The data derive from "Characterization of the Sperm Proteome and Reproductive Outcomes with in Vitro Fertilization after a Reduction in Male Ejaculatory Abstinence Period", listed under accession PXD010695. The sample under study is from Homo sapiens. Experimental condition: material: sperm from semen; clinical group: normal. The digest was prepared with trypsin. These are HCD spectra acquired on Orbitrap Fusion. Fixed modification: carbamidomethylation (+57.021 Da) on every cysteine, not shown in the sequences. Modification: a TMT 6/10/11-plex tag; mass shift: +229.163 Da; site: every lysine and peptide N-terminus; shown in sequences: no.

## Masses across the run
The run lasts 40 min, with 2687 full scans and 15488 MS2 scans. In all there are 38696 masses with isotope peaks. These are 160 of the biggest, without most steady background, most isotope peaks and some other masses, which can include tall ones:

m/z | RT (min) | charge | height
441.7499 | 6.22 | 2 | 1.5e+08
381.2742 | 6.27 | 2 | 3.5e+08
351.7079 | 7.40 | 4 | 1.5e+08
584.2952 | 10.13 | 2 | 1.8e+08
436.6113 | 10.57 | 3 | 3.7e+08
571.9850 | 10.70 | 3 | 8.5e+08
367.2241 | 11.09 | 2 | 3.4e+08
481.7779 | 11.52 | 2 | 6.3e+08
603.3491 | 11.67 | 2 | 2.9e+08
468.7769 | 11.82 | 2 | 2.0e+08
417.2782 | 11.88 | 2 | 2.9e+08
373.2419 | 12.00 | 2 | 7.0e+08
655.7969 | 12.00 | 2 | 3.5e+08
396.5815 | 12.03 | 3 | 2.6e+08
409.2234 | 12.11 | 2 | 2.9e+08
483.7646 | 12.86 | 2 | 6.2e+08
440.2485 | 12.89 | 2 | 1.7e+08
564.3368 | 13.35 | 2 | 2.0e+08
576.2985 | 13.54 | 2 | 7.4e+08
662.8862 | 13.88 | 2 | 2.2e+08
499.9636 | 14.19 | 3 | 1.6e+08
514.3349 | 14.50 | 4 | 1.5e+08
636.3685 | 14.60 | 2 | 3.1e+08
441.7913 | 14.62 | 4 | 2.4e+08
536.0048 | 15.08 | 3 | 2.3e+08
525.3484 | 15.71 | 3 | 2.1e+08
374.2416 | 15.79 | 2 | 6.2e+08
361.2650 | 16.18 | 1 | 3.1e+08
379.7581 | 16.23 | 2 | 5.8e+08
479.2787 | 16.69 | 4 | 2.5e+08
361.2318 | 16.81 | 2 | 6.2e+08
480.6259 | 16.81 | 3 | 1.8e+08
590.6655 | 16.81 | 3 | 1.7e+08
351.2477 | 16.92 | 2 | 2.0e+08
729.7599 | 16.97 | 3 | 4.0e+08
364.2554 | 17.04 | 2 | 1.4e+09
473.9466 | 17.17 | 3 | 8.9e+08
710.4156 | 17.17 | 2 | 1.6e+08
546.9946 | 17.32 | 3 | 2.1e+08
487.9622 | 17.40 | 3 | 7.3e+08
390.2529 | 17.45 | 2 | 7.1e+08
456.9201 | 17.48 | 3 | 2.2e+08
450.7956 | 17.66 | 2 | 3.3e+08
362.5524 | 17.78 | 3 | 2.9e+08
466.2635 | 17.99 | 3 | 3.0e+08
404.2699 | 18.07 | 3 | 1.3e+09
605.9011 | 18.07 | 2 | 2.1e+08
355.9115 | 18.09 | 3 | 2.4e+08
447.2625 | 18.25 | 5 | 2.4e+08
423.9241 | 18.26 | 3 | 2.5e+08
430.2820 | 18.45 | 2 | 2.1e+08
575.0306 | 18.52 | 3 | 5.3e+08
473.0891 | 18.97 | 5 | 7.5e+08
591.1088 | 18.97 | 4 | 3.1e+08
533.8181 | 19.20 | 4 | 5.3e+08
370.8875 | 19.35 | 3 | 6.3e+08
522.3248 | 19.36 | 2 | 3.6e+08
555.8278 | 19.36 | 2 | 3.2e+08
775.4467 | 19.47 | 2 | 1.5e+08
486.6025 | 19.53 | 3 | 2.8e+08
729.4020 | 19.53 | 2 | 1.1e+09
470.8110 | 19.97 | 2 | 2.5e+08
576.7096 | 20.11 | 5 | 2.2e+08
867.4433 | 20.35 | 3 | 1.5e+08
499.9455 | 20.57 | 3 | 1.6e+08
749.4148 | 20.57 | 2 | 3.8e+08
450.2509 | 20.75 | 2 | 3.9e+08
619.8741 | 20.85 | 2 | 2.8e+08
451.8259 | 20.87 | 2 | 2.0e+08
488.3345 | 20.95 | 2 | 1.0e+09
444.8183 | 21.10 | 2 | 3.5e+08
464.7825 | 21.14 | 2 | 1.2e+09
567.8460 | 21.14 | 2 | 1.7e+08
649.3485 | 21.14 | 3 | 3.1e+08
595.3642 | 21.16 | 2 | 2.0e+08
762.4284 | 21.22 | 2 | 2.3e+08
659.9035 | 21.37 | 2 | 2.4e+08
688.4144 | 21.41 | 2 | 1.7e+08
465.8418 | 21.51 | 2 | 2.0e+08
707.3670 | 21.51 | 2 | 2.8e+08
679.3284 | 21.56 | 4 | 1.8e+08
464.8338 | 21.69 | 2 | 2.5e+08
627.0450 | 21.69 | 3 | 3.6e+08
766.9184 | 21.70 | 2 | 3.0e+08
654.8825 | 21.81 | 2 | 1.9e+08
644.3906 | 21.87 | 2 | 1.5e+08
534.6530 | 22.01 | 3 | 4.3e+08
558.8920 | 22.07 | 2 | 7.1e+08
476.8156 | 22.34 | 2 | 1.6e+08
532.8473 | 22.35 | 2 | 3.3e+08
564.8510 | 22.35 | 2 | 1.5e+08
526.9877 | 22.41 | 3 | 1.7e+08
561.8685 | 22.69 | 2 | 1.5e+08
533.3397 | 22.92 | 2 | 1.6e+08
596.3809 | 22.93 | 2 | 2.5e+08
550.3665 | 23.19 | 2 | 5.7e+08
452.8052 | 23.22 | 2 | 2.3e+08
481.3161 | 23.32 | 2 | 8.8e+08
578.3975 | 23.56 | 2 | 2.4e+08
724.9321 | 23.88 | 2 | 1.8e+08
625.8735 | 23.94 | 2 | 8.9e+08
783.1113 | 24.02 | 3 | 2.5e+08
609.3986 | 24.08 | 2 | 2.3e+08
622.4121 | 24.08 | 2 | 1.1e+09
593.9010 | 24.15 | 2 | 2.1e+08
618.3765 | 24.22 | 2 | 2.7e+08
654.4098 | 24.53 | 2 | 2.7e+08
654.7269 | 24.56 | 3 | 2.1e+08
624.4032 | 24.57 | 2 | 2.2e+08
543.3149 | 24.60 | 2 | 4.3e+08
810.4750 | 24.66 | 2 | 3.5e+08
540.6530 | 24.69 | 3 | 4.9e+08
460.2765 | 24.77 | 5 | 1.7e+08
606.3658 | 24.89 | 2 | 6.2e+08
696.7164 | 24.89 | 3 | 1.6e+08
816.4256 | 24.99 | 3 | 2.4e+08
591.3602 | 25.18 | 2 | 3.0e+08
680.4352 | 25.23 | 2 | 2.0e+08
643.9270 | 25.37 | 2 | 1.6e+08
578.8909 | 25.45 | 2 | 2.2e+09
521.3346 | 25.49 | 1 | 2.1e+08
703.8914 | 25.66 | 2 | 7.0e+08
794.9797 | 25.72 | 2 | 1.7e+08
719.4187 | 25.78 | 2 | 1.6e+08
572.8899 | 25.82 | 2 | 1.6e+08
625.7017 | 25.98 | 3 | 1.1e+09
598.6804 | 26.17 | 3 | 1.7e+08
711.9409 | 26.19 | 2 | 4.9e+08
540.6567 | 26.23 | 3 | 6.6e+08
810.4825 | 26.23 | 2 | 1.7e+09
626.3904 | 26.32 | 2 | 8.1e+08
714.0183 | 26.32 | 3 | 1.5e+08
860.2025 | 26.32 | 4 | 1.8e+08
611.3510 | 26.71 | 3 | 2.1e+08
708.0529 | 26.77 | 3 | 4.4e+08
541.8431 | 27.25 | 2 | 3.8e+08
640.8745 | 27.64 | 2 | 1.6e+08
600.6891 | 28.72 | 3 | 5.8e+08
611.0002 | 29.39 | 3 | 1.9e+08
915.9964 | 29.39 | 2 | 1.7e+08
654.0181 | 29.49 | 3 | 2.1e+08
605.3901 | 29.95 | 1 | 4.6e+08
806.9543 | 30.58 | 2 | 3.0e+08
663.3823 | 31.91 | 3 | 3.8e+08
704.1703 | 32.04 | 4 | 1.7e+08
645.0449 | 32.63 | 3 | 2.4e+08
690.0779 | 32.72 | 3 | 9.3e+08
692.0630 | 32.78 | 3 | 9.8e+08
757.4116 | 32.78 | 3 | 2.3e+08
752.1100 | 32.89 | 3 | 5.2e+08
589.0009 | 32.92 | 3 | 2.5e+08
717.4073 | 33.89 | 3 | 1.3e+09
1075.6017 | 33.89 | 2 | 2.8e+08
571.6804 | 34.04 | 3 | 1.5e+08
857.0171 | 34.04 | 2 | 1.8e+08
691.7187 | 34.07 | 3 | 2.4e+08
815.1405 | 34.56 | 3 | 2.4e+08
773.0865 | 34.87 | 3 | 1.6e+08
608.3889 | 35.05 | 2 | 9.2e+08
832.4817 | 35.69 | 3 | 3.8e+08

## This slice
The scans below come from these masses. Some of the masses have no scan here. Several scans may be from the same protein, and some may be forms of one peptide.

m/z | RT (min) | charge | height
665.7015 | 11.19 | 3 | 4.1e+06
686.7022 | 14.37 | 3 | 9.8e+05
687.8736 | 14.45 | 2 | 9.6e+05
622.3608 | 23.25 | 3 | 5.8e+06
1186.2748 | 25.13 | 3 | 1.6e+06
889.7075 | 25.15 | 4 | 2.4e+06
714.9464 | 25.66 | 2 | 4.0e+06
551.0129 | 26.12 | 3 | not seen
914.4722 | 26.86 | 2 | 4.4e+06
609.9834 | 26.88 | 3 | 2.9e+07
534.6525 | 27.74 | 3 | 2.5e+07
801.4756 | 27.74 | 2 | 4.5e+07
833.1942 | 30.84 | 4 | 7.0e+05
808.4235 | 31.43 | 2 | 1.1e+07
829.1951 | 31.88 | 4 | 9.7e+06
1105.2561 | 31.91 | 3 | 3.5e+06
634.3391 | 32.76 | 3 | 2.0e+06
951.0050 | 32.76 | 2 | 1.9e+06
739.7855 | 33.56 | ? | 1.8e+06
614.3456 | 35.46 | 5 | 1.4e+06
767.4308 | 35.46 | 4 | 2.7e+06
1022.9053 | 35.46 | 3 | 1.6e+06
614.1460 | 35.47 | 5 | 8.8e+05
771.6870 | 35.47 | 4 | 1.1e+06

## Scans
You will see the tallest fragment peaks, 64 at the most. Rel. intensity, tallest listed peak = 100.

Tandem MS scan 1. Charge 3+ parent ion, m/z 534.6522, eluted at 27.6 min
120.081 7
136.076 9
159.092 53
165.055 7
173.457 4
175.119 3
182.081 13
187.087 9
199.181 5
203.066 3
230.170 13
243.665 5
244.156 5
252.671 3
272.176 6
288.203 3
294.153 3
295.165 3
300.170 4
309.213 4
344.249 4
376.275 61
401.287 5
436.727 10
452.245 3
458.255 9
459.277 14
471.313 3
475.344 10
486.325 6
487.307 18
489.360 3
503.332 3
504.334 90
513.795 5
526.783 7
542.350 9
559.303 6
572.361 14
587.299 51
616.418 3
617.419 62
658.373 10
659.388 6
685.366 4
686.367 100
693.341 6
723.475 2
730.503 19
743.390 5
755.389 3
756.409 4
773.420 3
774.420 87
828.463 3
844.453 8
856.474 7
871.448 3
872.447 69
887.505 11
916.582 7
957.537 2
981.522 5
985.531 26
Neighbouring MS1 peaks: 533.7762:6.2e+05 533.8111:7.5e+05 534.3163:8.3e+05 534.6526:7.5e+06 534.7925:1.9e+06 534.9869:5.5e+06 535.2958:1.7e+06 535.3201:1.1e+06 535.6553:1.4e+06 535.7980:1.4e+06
Interpretation: NNEVWLIQK
Probability correct: 99%
Interpreted peaks: b4 686.367; y2 504.334; b5 872.447; y3 617.419; y1 376.275; imm. W 159.092; b3 587.299; b6 985.531; y4 730.503; y2-NH3 487.307; whole tag 230.170; a4 658.373; b2 458.255; a5 844.453; y5 916.582; y2-H2O 486.325; internal WL-CO 272.176; a3 559.303; y2-NH3++ 244.156; y3++ 309.213; internal WL 300.170; y2++ 252.671; a6 957.537

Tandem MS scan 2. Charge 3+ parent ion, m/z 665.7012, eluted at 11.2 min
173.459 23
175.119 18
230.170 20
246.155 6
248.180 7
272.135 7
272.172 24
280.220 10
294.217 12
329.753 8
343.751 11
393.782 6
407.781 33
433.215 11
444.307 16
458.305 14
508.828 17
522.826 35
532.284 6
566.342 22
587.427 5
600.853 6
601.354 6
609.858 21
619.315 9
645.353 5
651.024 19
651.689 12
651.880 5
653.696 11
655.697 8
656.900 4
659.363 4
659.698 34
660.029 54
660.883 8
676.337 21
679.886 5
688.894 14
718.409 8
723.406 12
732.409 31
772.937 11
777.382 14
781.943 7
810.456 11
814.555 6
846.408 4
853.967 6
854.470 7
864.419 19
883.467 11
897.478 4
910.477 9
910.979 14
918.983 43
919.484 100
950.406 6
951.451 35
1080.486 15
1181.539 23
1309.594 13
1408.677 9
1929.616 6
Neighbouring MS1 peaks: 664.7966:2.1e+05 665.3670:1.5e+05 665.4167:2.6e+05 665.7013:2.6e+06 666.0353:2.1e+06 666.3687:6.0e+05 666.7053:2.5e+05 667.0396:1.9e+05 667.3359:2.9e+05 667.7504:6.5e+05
Interpretation: KVQTESSTGSVGSNR
Probability correct: 99%
Interpreted peaks: prec-NH3+++ 660.029; y10 951.451; b5++ 522.826; prec-H2O+++ 659.698; b3++ 407.781; b10++ 732.409; y12 1181.539; b6++ 566.342; y7 676.337; b7++ 609.858; whole tag 230.170; y9 864.419; y1 175.119; y11 1080.486; b4++ 458.305; b9++ 688.894; y8 777.382; y13 1309.594; b10-H2O++ 723.406; b1++ 294.217; b12++ 810.456; y4 433.215; b2++ 343.751; b11-H2O++ 772.937; y6 619.315; y14 1408.677; b11++ 781.943; b13++ isotope 854.470; y2-NH3 272.135; y5 532.284; b3 814.555; b7-H2O++ isotope 601.354; b13++ 853.967; b7-H2O++ 600.853; b9-H2O++ 679.886; b1 587.427; y9-H2O 846.408

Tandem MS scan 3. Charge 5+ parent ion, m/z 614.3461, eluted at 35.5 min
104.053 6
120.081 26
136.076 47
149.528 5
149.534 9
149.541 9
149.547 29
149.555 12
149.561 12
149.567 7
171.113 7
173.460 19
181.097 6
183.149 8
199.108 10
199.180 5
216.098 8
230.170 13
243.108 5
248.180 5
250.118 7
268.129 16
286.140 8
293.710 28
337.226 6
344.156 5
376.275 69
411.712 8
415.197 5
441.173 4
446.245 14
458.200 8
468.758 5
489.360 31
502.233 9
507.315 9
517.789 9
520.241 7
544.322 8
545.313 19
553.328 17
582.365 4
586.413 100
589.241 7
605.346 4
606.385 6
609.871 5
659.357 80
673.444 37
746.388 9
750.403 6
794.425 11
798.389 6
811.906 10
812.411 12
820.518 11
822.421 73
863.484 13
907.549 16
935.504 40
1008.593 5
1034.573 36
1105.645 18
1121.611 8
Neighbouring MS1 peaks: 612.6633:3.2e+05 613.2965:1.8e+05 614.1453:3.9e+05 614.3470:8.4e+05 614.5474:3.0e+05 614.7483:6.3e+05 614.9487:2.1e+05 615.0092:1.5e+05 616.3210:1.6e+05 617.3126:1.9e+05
Interpretation: ESVNYLVSQQNMLLIPTSFSPLK selected as M+1
Probability correct: 99%
Interpreted peaks: y3 586.413; b4 659.357; b5 822.421; y1 376.275; imm. Y 136.076; b6 935.504; y4 673.444; b7 1034.573; y2 489.360; y3++ 293.710; imm. F 120.081; b3 545.313; y8 1105.645; y8++ 553.328; internal PTS-H2O 268.129; y6 907.549; b2 446.245; whole tag 230.170; y5 820.518; a5 794.425; internal PT 199.108; internal SQ 216.098; internal SQQN 458.200; internal PTS 286.140; b8 1121.611; y8-H2O++ 544.322; internal PTSFS 520.241; internal PT-CO 171.113; internal PT-H2O 181.097; y4++ 337.226; imm. M 104.053; internal QN 243.108; y9++ 609.871; y7 1008.593; internal SQQ 344.156

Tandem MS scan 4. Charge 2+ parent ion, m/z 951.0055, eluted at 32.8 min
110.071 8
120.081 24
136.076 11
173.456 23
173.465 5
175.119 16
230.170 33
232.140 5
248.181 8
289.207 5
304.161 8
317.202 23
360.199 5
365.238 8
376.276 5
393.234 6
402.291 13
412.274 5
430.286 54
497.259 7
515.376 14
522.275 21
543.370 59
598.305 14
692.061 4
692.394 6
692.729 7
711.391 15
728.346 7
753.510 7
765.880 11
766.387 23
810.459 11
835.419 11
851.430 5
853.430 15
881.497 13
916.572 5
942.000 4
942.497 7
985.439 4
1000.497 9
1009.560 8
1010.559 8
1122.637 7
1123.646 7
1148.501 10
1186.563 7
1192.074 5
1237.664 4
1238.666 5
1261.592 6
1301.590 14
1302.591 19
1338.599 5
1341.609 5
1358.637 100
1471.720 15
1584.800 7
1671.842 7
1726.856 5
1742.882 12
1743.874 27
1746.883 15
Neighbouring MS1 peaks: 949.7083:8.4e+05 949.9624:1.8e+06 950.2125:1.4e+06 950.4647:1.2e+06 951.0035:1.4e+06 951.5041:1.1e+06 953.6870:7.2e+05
Interpretation: SLIPLYQNFYEER
Probability correct: 99%
Interpreted peaks: y10 1358.637; b3 543.370; b2 430.286; whole tag 230.170; imm. F 120.081; b1 317.202; y1 175.119; y11 1471.720; a3 515.376; a2 402.291; imm. Y 136.076; y8 1148.501; y2 304.161; prec-NH3++ 942.497; y12 1584.800; b5 753.510; y9 1261.592; b2-H2O 412.274; b6 916.572; a1 289.207; y10-NH3 1341.609; prec-H2O++ 942.000; y7 985.439

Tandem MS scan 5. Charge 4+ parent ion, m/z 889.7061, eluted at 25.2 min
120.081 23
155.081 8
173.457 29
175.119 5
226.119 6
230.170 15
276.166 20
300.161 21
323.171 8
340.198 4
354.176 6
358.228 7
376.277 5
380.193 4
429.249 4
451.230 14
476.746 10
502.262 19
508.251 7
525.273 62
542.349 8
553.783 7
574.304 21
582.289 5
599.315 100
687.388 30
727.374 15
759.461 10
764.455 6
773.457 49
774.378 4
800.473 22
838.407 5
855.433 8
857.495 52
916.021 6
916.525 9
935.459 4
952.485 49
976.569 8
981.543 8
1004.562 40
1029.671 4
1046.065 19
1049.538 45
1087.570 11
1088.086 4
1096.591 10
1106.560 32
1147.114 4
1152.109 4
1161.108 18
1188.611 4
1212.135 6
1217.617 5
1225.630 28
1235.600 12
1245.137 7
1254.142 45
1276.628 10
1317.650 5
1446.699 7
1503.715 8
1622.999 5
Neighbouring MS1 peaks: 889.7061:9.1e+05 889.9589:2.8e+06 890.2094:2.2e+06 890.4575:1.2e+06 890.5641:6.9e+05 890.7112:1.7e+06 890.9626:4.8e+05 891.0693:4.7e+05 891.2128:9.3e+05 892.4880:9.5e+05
Interpretation: QSEILGFPSKPSTMETEEGPPQQPPETR
Probability correct: 99%
Interpreted peaks: y5 599.315; y9++ 525.273; b6 857.495; b10++ 773.457; y8 952.485; y9 1049.538; b19++ 1254.142; b7 1004.562; y10 1106.560; b4 687.388; b18++ 1225.630; imm. F 120.081; b5 800.473; b3 574.304; y5++ 300.161; y2 276.166; b15++ 1046.065; y4 502.262; b17++ 1161.108; whole tag 230.170; y6 727.374; internal PPQQ 451.230; y11 1235.600; y21++ 1276.628; b16++ 1096.591; y8++ 476.746; b13++ isotope 916.525; b14++ 981.543; internal PSK 542.349; a7 976.569; internal PPQ 323.171; y7 855.433; internal GP 155.081; b1 358.228; y10++ 553.783; b19-H2O++ 1245.137; b10-H2O++ 764.455; b13++ 916.021; internal PQQ 354.176; internal PQ 226.119; y1 175.119; y7-NH3 838.407; y5-NH3 582.289; y8-NH3 935.459; internal GPPQ 380.193; b17-H2O++ 1152.109

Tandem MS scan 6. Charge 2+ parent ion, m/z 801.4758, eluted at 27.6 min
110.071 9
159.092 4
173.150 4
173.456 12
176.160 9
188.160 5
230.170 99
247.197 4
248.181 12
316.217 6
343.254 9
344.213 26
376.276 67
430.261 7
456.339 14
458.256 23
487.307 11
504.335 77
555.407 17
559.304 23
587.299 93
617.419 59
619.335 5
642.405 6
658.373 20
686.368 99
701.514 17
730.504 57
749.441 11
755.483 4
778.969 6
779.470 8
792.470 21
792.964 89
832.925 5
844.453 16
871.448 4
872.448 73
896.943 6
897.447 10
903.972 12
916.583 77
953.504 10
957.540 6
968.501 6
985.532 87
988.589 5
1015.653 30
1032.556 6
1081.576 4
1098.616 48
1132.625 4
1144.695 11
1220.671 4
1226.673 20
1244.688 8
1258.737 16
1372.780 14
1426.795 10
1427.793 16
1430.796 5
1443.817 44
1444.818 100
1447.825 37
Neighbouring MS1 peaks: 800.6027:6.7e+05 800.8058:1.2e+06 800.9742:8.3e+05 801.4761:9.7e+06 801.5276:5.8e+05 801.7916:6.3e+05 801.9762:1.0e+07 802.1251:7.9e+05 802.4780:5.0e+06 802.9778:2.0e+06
The same neutral mass as scan 1, at another charge and at about the same time. Shared peaks include that scan's b4, b5, b6, y1, y2, y3, y4 and y5.
Interpretation: NNEVWLIQK
Probability correct: 99%
Interpreted peaks: b4 686.368; whole tag 230.170; b3 587.299; prec-NH3++ 792.964; b6 985.532; y2 504.335; y5 916.583; b5 872.448; y1 376.276; y3 617.419; y4 730.504; b7 1098.616; y6 1015.653; b1 344.213; b2 458.256; a3 559.304; prec-H2O++ 792.470; a4 658.373; b8 1226.673; y8 1258.737; a5 844.453; y7 1144.695; y2-NH3 487.307; a2 430.261; b6-NH3 968.501; a1 316.217; a6 957.540; imm. W 159.092

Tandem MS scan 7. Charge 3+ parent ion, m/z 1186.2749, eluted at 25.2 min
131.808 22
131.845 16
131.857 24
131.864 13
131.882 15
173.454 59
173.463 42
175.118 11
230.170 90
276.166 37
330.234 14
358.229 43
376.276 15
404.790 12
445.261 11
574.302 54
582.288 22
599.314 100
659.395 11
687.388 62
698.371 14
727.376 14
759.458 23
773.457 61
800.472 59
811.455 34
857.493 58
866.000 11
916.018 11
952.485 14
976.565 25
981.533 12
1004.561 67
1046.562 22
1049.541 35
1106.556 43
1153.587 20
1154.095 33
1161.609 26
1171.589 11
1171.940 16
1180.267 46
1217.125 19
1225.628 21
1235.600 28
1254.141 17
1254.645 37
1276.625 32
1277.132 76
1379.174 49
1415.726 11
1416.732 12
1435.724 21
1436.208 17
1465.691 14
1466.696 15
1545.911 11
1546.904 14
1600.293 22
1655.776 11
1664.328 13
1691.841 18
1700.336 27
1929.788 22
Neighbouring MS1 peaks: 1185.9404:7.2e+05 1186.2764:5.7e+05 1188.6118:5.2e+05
Interpretation: QSEILGFPSKPSTMETEEGPPQQPPETR selected as M+1
Probability correct: 99%
Interpreted peaks: y5 599.314; whole tag 230.170; y21++ isotope 1277.132; b7 1004.561; b4 687.388; b10++ 773.457; b5 800.472; b6 857.493; b3 574.302; prec-NH3+++ 1180.267; y10 1106.556; b1 358.229; y2 276.166; b19++ isotope 1254.645; y9 1049.541; y21++ 1276.625; y11 1235.600; a7 976.565; y5-NH3 582.288; b18++ 1225.628; b18-NH3++ 1217.125; b19++ 1254.141; y13 isotope 1466.696; y13 1465.691; b10 isotope 1546.904; a1 330.234; y8 952.485; y6 727.376; b14++ 981.533; b2 445.261; b13++ 916.018; a4 659.395; y1 175.118; b10 1545.911

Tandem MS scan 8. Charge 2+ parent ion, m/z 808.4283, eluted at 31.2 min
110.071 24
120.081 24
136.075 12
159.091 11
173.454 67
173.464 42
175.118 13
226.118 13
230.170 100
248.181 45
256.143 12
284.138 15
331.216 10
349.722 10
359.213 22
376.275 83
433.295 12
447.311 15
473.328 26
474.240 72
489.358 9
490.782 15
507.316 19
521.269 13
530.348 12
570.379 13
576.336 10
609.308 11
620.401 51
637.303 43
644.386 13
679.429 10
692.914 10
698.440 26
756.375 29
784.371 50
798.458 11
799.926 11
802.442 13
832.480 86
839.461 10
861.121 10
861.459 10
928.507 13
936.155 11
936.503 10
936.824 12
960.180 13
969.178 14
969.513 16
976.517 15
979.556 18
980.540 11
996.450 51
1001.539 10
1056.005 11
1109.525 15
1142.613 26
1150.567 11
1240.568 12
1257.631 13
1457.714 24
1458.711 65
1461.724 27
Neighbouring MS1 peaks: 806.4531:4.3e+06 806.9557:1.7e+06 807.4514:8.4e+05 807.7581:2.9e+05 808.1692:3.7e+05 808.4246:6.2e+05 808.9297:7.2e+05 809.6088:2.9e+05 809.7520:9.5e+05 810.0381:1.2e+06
Interpretation: EDYFPDLMK
Probability correct: 99%
Interpreted peaks: whole tag 230.170; y5 832.480; y1 376.275; b2 474.240; b6 996.450; y3 620.401; b4 784.371; b3 637.303; a4 756.375; y7 1142.613; imm. F 120.081; b1 359.213; y2 507.316; y6 979.556; b7 1109.525; y8 1257.631; b8 1240.568; imm. Y 136.075; a3 609.308; a1 331.216

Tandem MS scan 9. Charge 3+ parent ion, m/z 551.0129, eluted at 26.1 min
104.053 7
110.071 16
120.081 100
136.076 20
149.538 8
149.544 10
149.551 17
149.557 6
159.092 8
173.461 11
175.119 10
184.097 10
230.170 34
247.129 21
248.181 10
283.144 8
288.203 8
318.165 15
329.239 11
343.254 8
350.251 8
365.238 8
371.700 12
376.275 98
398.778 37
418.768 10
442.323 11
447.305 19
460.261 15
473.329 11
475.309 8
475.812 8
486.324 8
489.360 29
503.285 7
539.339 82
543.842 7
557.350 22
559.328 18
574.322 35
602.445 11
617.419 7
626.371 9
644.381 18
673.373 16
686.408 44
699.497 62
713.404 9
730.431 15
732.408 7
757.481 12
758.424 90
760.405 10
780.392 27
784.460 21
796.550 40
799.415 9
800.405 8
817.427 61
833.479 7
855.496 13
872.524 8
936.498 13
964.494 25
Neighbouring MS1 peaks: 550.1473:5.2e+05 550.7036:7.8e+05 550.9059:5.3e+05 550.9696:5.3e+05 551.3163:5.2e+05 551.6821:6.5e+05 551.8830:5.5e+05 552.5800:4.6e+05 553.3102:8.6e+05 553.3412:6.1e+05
Interpretation: VLN(+0.98)SNPPPIIK
Probability correct: 99%
Interpreted peaks: y1 376.275; b5 758.424; b3-H2O 539.339; y4 699.497; y5 796.550; y5++ 398.778; whole tag 230.170; y2 489.360; b3 557.350; y6++ 447.305; b4 644.381; a5 730.431; y3 602.445; b2 442.323; b1 329.239; b4-H2O 626.371; y4++ 350.251

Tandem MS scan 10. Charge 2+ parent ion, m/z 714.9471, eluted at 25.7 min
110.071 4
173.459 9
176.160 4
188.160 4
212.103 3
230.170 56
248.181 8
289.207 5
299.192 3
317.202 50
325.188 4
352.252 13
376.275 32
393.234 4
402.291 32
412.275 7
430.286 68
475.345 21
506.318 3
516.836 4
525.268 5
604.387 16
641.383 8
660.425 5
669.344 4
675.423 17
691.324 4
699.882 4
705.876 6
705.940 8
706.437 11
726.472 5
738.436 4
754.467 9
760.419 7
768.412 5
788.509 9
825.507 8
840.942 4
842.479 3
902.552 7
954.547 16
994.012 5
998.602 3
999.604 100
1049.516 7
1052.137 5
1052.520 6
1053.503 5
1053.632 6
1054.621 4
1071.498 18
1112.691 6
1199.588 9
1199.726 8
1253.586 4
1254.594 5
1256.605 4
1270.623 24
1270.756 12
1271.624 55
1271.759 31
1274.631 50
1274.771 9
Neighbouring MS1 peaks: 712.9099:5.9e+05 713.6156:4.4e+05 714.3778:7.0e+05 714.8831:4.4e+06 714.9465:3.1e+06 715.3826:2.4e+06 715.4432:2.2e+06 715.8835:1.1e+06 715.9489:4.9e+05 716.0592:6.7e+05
Interpretation: SIPNLAEVK
Probability correct: 99%
Interpreted peaks: y7 999.604; b2 430.286; whole tag 230.170; b1 317.202; y1 376.275; a2 402.291; y2 475.345; y4 675.423; y3 604.387; b7 954.547; prec-NH3++ 706.437; y5 788.509; b5 754.467; prec-H2O++ 705.940; b4 641.383; b6 825.507; b2-H2O 412.275; y6 902.552; y8 1112.691; a1 289.207; a5 726.472; internal PNLAE 525.268; internal IPN 325.188; internal PN 212.103

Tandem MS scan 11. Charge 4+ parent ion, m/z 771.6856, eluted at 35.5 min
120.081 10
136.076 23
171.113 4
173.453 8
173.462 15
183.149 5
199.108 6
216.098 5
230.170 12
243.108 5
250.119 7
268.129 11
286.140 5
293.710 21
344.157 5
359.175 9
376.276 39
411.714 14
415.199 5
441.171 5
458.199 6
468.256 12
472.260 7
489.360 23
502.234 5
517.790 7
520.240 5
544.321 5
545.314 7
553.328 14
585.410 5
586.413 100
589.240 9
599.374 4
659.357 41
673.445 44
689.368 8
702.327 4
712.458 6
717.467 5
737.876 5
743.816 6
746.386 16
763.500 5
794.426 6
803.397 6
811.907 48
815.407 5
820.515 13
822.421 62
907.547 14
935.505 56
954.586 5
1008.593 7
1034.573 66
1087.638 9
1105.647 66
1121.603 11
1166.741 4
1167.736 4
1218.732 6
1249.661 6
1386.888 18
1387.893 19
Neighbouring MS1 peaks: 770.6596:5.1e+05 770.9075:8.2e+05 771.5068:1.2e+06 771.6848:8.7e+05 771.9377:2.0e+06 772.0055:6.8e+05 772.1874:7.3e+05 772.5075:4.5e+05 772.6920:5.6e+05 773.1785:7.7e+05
Interpretation: ESVNYLVSQQNM(+15.99)LLIPTSFSPLK selected as M+1
Probability correct: 90%
Interpreted peaks: y3 586.413; y8 1105.647; b7 1034.573; b5 822.421; b6 935.505; y4 673.445; b4 659.357; y1 376.276; imm. Y 136.076; y2 489.360; y3++ 293.710; y6 907.547; y8++ 553.328; y5 820.515; whole tag 230.170; b8 1121.603; internal PTS-H2O 268.129; imm. F 120.081; y8-H2O 1087.638; y7 1008.593; b3 545.314; b9 1249.661; internal SQQN 458.199; a5 794.426; internal PT 199.108; y9 1218.732; internal SQ 216.098; internal PTSFS 520.240; internal PTS 286.140; y8-H2O++ 544.321; internal SQQ 344.157; internal QN 243.108; internal PT-CO 171.113

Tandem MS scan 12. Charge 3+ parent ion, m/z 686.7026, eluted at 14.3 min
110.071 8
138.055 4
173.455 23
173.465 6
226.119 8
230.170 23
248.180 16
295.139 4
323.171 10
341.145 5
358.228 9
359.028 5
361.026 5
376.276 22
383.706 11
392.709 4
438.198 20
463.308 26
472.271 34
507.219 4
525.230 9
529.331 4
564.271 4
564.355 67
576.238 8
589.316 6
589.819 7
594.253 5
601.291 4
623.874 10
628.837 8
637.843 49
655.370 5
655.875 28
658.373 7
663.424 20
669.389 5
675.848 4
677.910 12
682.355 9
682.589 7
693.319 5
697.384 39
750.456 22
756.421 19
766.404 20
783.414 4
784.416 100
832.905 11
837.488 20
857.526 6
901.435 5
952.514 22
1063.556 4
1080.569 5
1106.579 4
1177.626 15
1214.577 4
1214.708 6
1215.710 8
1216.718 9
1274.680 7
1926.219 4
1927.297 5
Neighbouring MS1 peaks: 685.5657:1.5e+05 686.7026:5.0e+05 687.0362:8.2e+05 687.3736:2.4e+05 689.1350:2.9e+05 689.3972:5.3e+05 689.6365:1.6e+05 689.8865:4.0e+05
Interpretation: QNPQSPPQDSSVTSK
Probability correct: 99%
Interpreted peaks: b5 784.416; y3 564.355; y10++ 637.843; b4 697.384; b2 472.271; y2 463.308; whole tag 230.170; y7 952.514; y5 750.456; y1 376.276; b5-H2O 766.404; internal PPQD 438.198; y4 663.424; y6 837.488; a5 756.421; y9 1177.626; internal PPQ 323.171; internal PPQDS 525.230; b1 358.228; y10-H2O++ 628.837; internal PQ 226.119; y10 1274.680; y9++ isotope 589.819; y9++ 589.316; a4 669.389; y8 1080.569; internal PQD 341.145; y8-NH3 1063.556; b8 1106.579

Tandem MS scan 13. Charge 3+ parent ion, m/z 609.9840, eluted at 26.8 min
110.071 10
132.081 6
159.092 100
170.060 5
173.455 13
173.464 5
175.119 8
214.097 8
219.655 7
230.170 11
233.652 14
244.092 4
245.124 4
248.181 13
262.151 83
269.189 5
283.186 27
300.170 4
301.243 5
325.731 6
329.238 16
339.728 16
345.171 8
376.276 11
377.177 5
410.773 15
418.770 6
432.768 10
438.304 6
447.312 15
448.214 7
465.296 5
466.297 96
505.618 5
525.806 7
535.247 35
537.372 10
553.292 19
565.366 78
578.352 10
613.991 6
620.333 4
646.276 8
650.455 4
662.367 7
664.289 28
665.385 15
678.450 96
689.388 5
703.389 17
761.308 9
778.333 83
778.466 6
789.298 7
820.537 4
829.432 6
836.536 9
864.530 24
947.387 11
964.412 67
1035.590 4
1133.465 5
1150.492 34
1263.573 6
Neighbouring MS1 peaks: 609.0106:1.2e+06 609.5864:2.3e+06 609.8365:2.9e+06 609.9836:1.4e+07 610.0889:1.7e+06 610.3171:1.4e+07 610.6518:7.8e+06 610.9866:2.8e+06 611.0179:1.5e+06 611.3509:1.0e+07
Interpretation: VHVLWWNESADSR
Probability correct: 99%
Interpreted peaks: imm. W 159.092; b4 678.450; b2 466.297; y2 262.151; y7 778.333; b3 565.366; y8 964.412; y5 535.247; y9 1150.492; y6 664.289; b3++ 283.186; b5 864.530; b1 329.238; b4++ 339.728; b2++ 233.652; y8-NH3 947.387; whole tag 230.170; a3 537.372; imm. H 110.071; b5++ 432.768; a5 836.536; y7-NH3 761.308; y1 175.119; y6-H2O 646.276; b6++ 525.806; y4 448.214; y10 1263.573; a2 438.304; y9-NH3 1133.465; a1 301.243; y3 377.177; y2-NH3 245.124; internal NE 244.092; internal LW 300.170; a4 650.455

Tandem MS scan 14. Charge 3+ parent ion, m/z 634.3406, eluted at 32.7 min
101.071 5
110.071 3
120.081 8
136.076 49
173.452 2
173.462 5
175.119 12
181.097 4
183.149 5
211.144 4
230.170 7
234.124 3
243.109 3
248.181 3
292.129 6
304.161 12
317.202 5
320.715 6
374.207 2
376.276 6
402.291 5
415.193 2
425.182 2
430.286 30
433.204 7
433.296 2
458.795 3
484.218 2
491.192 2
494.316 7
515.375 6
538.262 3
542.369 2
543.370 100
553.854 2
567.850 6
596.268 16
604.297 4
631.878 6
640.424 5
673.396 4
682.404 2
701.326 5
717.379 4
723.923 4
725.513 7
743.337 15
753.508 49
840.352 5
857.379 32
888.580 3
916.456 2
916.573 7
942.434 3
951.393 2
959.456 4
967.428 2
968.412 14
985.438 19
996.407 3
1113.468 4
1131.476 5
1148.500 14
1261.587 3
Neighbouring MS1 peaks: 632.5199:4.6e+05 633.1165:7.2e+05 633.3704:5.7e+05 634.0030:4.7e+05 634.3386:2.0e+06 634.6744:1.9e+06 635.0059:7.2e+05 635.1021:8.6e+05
Same neutral mass as scan 4, at another charge and at about the same time. Shared peaks include scan 4's b3, b5, b6, y1, y2, y7, y8 and y9.
Interpretation: SLIPLYQNFYEER
Probability correct: 99%
Interpreted peaks: b3 543.370; imm. Y 136.076; b5 753.508; y6 857.379; b2 430.286; y7 985.438; y4 596.268; y5 743.337; y8 1148.500; y7-NH3 968.412; y1 175.119; y2 304.161; imm. F 120.081; a5 725.513; b6 916.573; whole tag 230.170; y3 433.204; a3 515.375; internal YQ 292.129; internal IP-CO 183.149; b1 317.202; y8-NH3 1131.476; b4 640.424; imm. Q 101.071; y6-NH3 840.352; a2 402.291; internal IP 211.144; y9 1261.587; a6 888.580; internal QN 243.109; y7-H2O 967.428; y7-H2O++ 484.218; internal PLY 374.207; y3-H2O 415.193; internal NFY 425.182

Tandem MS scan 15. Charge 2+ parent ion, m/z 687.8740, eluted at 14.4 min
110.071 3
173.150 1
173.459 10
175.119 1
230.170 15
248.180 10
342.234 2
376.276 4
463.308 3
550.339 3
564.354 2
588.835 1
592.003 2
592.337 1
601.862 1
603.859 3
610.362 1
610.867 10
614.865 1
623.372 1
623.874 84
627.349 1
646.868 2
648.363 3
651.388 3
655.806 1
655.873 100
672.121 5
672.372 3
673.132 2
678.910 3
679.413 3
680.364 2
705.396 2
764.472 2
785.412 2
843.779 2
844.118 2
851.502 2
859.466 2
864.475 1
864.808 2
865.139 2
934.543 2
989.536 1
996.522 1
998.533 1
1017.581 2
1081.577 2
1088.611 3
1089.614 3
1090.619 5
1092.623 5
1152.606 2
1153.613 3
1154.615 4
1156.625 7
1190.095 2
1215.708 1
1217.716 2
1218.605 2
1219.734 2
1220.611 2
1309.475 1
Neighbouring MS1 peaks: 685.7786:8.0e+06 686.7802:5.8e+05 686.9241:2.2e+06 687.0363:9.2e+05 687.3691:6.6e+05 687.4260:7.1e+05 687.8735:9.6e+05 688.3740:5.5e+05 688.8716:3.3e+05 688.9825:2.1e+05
Interpretation: M(+15.99)M(+15.99)SLTSSK
Probability correct: 90%
Interpreted peaks: prec-CH4SO++ 655.873; whole tag 230.170; y1 376.276; y2 463.308; y4 651.388; y3 550.339; y6 851.502; y7-CH4SO 934.543; y5 764.472; y7 998.533

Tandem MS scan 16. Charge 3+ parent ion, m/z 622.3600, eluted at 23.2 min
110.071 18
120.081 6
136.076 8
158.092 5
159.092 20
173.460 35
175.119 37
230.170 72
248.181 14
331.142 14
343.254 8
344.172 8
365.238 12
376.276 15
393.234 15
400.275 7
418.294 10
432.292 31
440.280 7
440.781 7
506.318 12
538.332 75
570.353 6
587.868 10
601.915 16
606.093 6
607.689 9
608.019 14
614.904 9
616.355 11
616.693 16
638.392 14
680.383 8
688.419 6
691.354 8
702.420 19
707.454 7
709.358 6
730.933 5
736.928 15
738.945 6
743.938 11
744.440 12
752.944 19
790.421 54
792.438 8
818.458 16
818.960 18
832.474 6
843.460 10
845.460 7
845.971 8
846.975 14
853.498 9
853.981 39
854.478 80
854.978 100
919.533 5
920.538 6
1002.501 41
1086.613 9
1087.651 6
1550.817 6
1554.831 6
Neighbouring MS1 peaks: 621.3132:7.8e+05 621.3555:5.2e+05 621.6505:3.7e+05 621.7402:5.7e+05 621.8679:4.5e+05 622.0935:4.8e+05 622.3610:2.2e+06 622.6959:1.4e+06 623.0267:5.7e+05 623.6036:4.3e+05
Interpretation: YLKPDVTQTWR
Probability correct: 99%
Interpreted peaks: b5++ 538.332; whole tag 230.170; y6 790.421; y8 1002.501; y1 175.119; b3++ 432.292; imm. W 159.092; b9++ 752.944; b8++ 702.420; prec-H2O+++ isotope 616.693; b1 393.234; y10++ 736.928; b7++ 638.392; b2 506.318; a1 365.238; b9-H2O++ isotope 744.440; prec-H2O+++ 616.355; b9-H2O++ 743.938; b6++ 587.868; y9++ 680.383; y5 691.354; y2-NH3 344.172; imm. Y 136.076; y1-NH3 158.092

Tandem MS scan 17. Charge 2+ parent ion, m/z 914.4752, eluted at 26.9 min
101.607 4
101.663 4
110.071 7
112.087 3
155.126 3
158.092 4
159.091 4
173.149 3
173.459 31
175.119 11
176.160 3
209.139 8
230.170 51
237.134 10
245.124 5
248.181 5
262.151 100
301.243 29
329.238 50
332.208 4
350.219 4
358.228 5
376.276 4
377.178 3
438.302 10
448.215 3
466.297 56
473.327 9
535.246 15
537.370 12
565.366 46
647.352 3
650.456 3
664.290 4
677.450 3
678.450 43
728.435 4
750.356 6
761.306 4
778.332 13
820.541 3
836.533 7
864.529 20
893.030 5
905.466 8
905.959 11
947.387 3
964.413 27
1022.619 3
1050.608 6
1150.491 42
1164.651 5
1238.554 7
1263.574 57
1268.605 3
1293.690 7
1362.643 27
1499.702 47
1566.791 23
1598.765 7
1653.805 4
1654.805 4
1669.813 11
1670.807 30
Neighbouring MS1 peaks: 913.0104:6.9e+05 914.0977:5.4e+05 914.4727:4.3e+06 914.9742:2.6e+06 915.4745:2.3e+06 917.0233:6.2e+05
The same neutral mass as scan 13, in a different charge state and at about the same time. Recurring here: scan 13's y3, y4, y5, y6, y7, y8, y9 and y10.
Interpretation: VHVLWWNESADSR
Probability correct: 99%
Interpreted peaks: y2 262.151; y10 1263.574; b2 466.297; whole tag 230.170; b1 329.238; y12 1499.702; b3 565.366; b4 678.450; y9 1150.491; a1 301.243; y11 1362.643; y8 964.413; b11 1566.791; b5 864.529; y5 535.246; y7 778.332; a3 537.370; prec-NH3++ 905.959; y1 175.119; a2 438.302; internal HV 237.134; prec-H2O++ 905.466; internal HV-CO 209.139; b8 1293.690; a5 836.533; imm. H 110.071; y12++ 750.356; b6 1050.608; y2-NH3 245.124; b7 1164.651; y6 664.290; y7-NH3 761.306; internal HVL 350.219; imm. W 159.091; y1-NH3 158.092; a4 650.456; y3 377.178; y8-NH3 947.387; a6 1022.619; y4 448.215; b8++ 647.352; imm. R-NH3 112.087

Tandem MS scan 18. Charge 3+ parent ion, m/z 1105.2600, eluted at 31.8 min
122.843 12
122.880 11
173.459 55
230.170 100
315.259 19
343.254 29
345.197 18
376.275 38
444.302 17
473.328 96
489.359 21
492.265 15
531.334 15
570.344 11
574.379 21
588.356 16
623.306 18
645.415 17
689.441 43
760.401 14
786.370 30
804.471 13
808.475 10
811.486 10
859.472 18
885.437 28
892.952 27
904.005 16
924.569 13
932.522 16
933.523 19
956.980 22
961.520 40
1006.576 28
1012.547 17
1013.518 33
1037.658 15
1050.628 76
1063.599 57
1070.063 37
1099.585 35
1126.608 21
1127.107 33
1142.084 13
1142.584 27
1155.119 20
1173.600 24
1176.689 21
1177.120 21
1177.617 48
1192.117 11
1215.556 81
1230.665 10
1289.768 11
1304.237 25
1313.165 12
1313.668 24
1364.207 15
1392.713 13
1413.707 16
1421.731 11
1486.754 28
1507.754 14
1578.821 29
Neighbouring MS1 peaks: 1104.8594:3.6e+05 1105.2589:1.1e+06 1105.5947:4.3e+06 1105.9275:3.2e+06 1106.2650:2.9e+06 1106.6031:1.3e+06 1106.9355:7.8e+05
Interpretation: ITSGPFEPDLYKSEMEVQDAELK
Probability correct: 99%
Interpreted peaks: whole tag 230.170; y16++ isotope 1177.617; y4 689.441; b7 961.520; y1 376.275; prec-NH3+++ 1099.585; b1 343.254; b16++ isotope 1142.584; b9 1173.600; b19++ isotope 1313.668; y16++ 1177.120; y2 489.359; a1 315.259; a7 933.523; b2 444.302; y6 932.522; b4 588.356; b12++ 904.005; b3 531.334; y11 1507.754; y5 804.471; b16++ 1142.084; b19++ 1313.165; b4-H2O 570.344

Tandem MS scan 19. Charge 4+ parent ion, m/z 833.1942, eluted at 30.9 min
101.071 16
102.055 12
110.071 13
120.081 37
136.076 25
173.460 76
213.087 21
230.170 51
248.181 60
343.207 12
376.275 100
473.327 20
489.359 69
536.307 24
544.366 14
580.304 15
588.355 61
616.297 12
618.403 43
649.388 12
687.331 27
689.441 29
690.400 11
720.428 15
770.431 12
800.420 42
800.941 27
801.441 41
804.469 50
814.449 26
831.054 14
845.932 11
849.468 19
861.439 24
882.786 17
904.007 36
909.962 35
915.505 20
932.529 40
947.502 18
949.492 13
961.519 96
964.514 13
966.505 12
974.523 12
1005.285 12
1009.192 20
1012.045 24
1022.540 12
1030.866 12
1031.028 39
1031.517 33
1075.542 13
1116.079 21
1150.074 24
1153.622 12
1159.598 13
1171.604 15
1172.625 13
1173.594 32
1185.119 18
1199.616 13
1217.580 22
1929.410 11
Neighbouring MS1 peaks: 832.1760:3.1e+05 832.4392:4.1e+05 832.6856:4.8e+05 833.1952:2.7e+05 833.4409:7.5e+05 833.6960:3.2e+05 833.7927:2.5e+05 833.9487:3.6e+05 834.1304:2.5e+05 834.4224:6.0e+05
Against scan 18, this peptide measures about 15.99 Da heavier. Shared peaks include that scan's b7, b9, b12++, y1, y2, y4, y5 and y6. Moved by the same mass, divided by the ion's charge: scan 18's b16++ to 1150.074, y16++ to 1185.119.
Interpretation: ITSGPFEPDLYKSEM(+15.99)EVQDAELK
Probability correct: 99%
Interpreted peaks: y1 376.275; b7 961.519; y2 489.359; b4 588.355; whole tag 230.170; y5 804.469; y3 618.403; y6 932.529; imm. F 120.081; b12++ 904.007; b9 1173.594; y4 689.441; imm. Y 136.076; b14++ 1012.045; b16++ 1150.074; internal PD 213.087; y6-NH3 915.505; y16++ 1185.119; imm. Q 101.071; b17++ 1199.616; y13++ 1022.540; imm. E 102.055

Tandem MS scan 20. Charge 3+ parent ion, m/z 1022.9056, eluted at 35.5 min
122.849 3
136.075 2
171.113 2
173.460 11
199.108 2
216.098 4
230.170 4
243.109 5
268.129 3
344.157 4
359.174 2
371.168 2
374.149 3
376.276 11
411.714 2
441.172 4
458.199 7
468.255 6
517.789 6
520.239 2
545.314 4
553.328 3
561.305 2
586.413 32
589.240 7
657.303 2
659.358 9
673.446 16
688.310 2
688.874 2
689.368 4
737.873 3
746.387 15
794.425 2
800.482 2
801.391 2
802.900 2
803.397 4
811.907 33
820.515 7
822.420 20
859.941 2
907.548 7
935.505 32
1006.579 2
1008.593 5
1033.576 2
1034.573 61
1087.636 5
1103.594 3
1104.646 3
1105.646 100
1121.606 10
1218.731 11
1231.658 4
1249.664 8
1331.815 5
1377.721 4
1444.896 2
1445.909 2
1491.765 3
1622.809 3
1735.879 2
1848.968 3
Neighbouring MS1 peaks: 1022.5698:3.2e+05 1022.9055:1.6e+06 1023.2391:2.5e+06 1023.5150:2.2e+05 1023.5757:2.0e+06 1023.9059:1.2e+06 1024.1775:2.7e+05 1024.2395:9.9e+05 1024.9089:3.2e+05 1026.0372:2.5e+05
Interpretation: ESVNYLVSQQNMLLIPTSFSPLK
Probability correct: 99%
Interpreted peaks: y8 1105.646; b7 1034.573; y3 586.413; b6 935.505; b5 822.420; y4 673.446; y9 1218.731; y1 376.276; b8 1121.606; b4 659.358; b9 1249.664; y5 820.515; y6 907.548; internal SQQN 458.199; y10 1331.815; internal QN 243.109; y8-H2O 1087.636; y7 1008.593; internal SQQ 344.157; whole tag 230.170; internal SQ 216.098; b10 1377.721; b9-H2O 1231.658; b3 545.314; y8++ 553.328; b14 1848.968; internal QNM 374.149; b8-H2O 1103.594; b11 1491.765; b12 1622.809; internal NML 359.174; b13 1735.879; internal PTSFS 520.239; y11 isotope 1445.909; internal PT 199.108; y11 1444.896; imm. Y 136.075; a7 1006.579; a5 794.425; internal QQN 371.168; internal PT-CO 171.113

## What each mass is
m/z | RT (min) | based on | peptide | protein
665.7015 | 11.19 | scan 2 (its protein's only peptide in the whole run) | KVQTESSTGSVGSNR | PELO (rests on one peptide)
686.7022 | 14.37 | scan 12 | QNPQSPPQDSSVTSK | HDAC6
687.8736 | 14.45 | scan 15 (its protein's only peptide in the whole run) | M(+15.99)M(+15.99)SLTSSK | HTRA1 (rests on one peptide)
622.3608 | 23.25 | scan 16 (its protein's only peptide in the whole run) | YLKPDVTQTWR | SPMIP8 (rests on one peptide)
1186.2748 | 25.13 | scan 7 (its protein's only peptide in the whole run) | QSEILGFPSKPSTMETEEGPPQQPPETR selected as M+1 | TSSK1B (rests on one peptide)
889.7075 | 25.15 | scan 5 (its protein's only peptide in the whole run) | QSEILGFPSKPSTMETEEGPPQQPPETR | TSSK1B (rests on one peptide)
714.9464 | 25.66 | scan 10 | SIPNLAEVK | HDAC6
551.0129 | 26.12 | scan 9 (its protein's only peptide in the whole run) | VLN(+0.98)SNPPPIIK | NDC1 (rests on one peptide)
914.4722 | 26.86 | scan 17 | VHVLWWNESADSR | NIPSNAP3A (or a close relative)
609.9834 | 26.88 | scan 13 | VHVLWWNESADSR | NIPSNAP3A (or a close relative)
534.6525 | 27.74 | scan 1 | NNEVWLIQK | HEBP2
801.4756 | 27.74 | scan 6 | NNEVWLIQK | HEBP2
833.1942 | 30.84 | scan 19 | ITSGPFEPDLYKSEM(+15.99)EVQDAELK | PA2G4
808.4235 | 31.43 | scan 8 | EDYFPDLMK | SETD3
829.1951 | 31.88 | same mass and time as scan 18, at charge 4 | ITSGPFEPDLYKSEMEVQDAELK | PA2G4
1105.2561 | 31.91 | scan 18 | ITSGPFEPDLYKSEMEVQDAELK | PA2G4
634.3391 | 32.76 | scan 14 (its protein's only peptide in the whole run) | SLIPLYQNFYEER | RALGAPA1 (rests on one peptide)
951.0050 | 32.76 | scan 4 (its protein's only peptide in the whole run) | SLIPLYQNFYEER | RALGAPA1 (rests on one peptide)
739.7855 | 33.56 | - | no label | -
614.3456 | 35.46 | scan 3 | ESVNYLVSQQNMLLIPTSFSPLK selected as M+1 | NIPSNAP3A
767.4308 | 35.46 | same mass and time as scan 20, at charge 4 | ESVNYLVSQQNMLLIPTSFSPLK | NIPSNAP3A
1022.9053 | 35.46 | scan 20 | ESVNYLVSQQNMLLIPTSFSPLK | NIPSNAP3A
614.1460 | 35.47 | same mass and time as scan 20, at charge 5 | ESVNYLVSQQNMLLIPTSFSPLK | NIPSNAP3A
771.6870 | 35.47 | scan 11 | ESVNYLVSQQNM(+15.99)LLIPTSFSPLK selected as M+1 | NIPSNAP3A

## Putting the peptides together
- Scans 3, 11, 13, 17 and 20: 2 peptides of Protein NipSnap homolog 3A (NIPSNAP3A, Q9UFN0). These scans cover residues 194-206 and 225-247 of its 247 residues. 1 of the peptides could also come from a close relative.
- Scans 10 and 12: 2 peptides of Protein deacetylase HDAC6 (HDAC6, Q9UBN7). These scans cover residues 18-32 and 43-51 of its 1215 residues.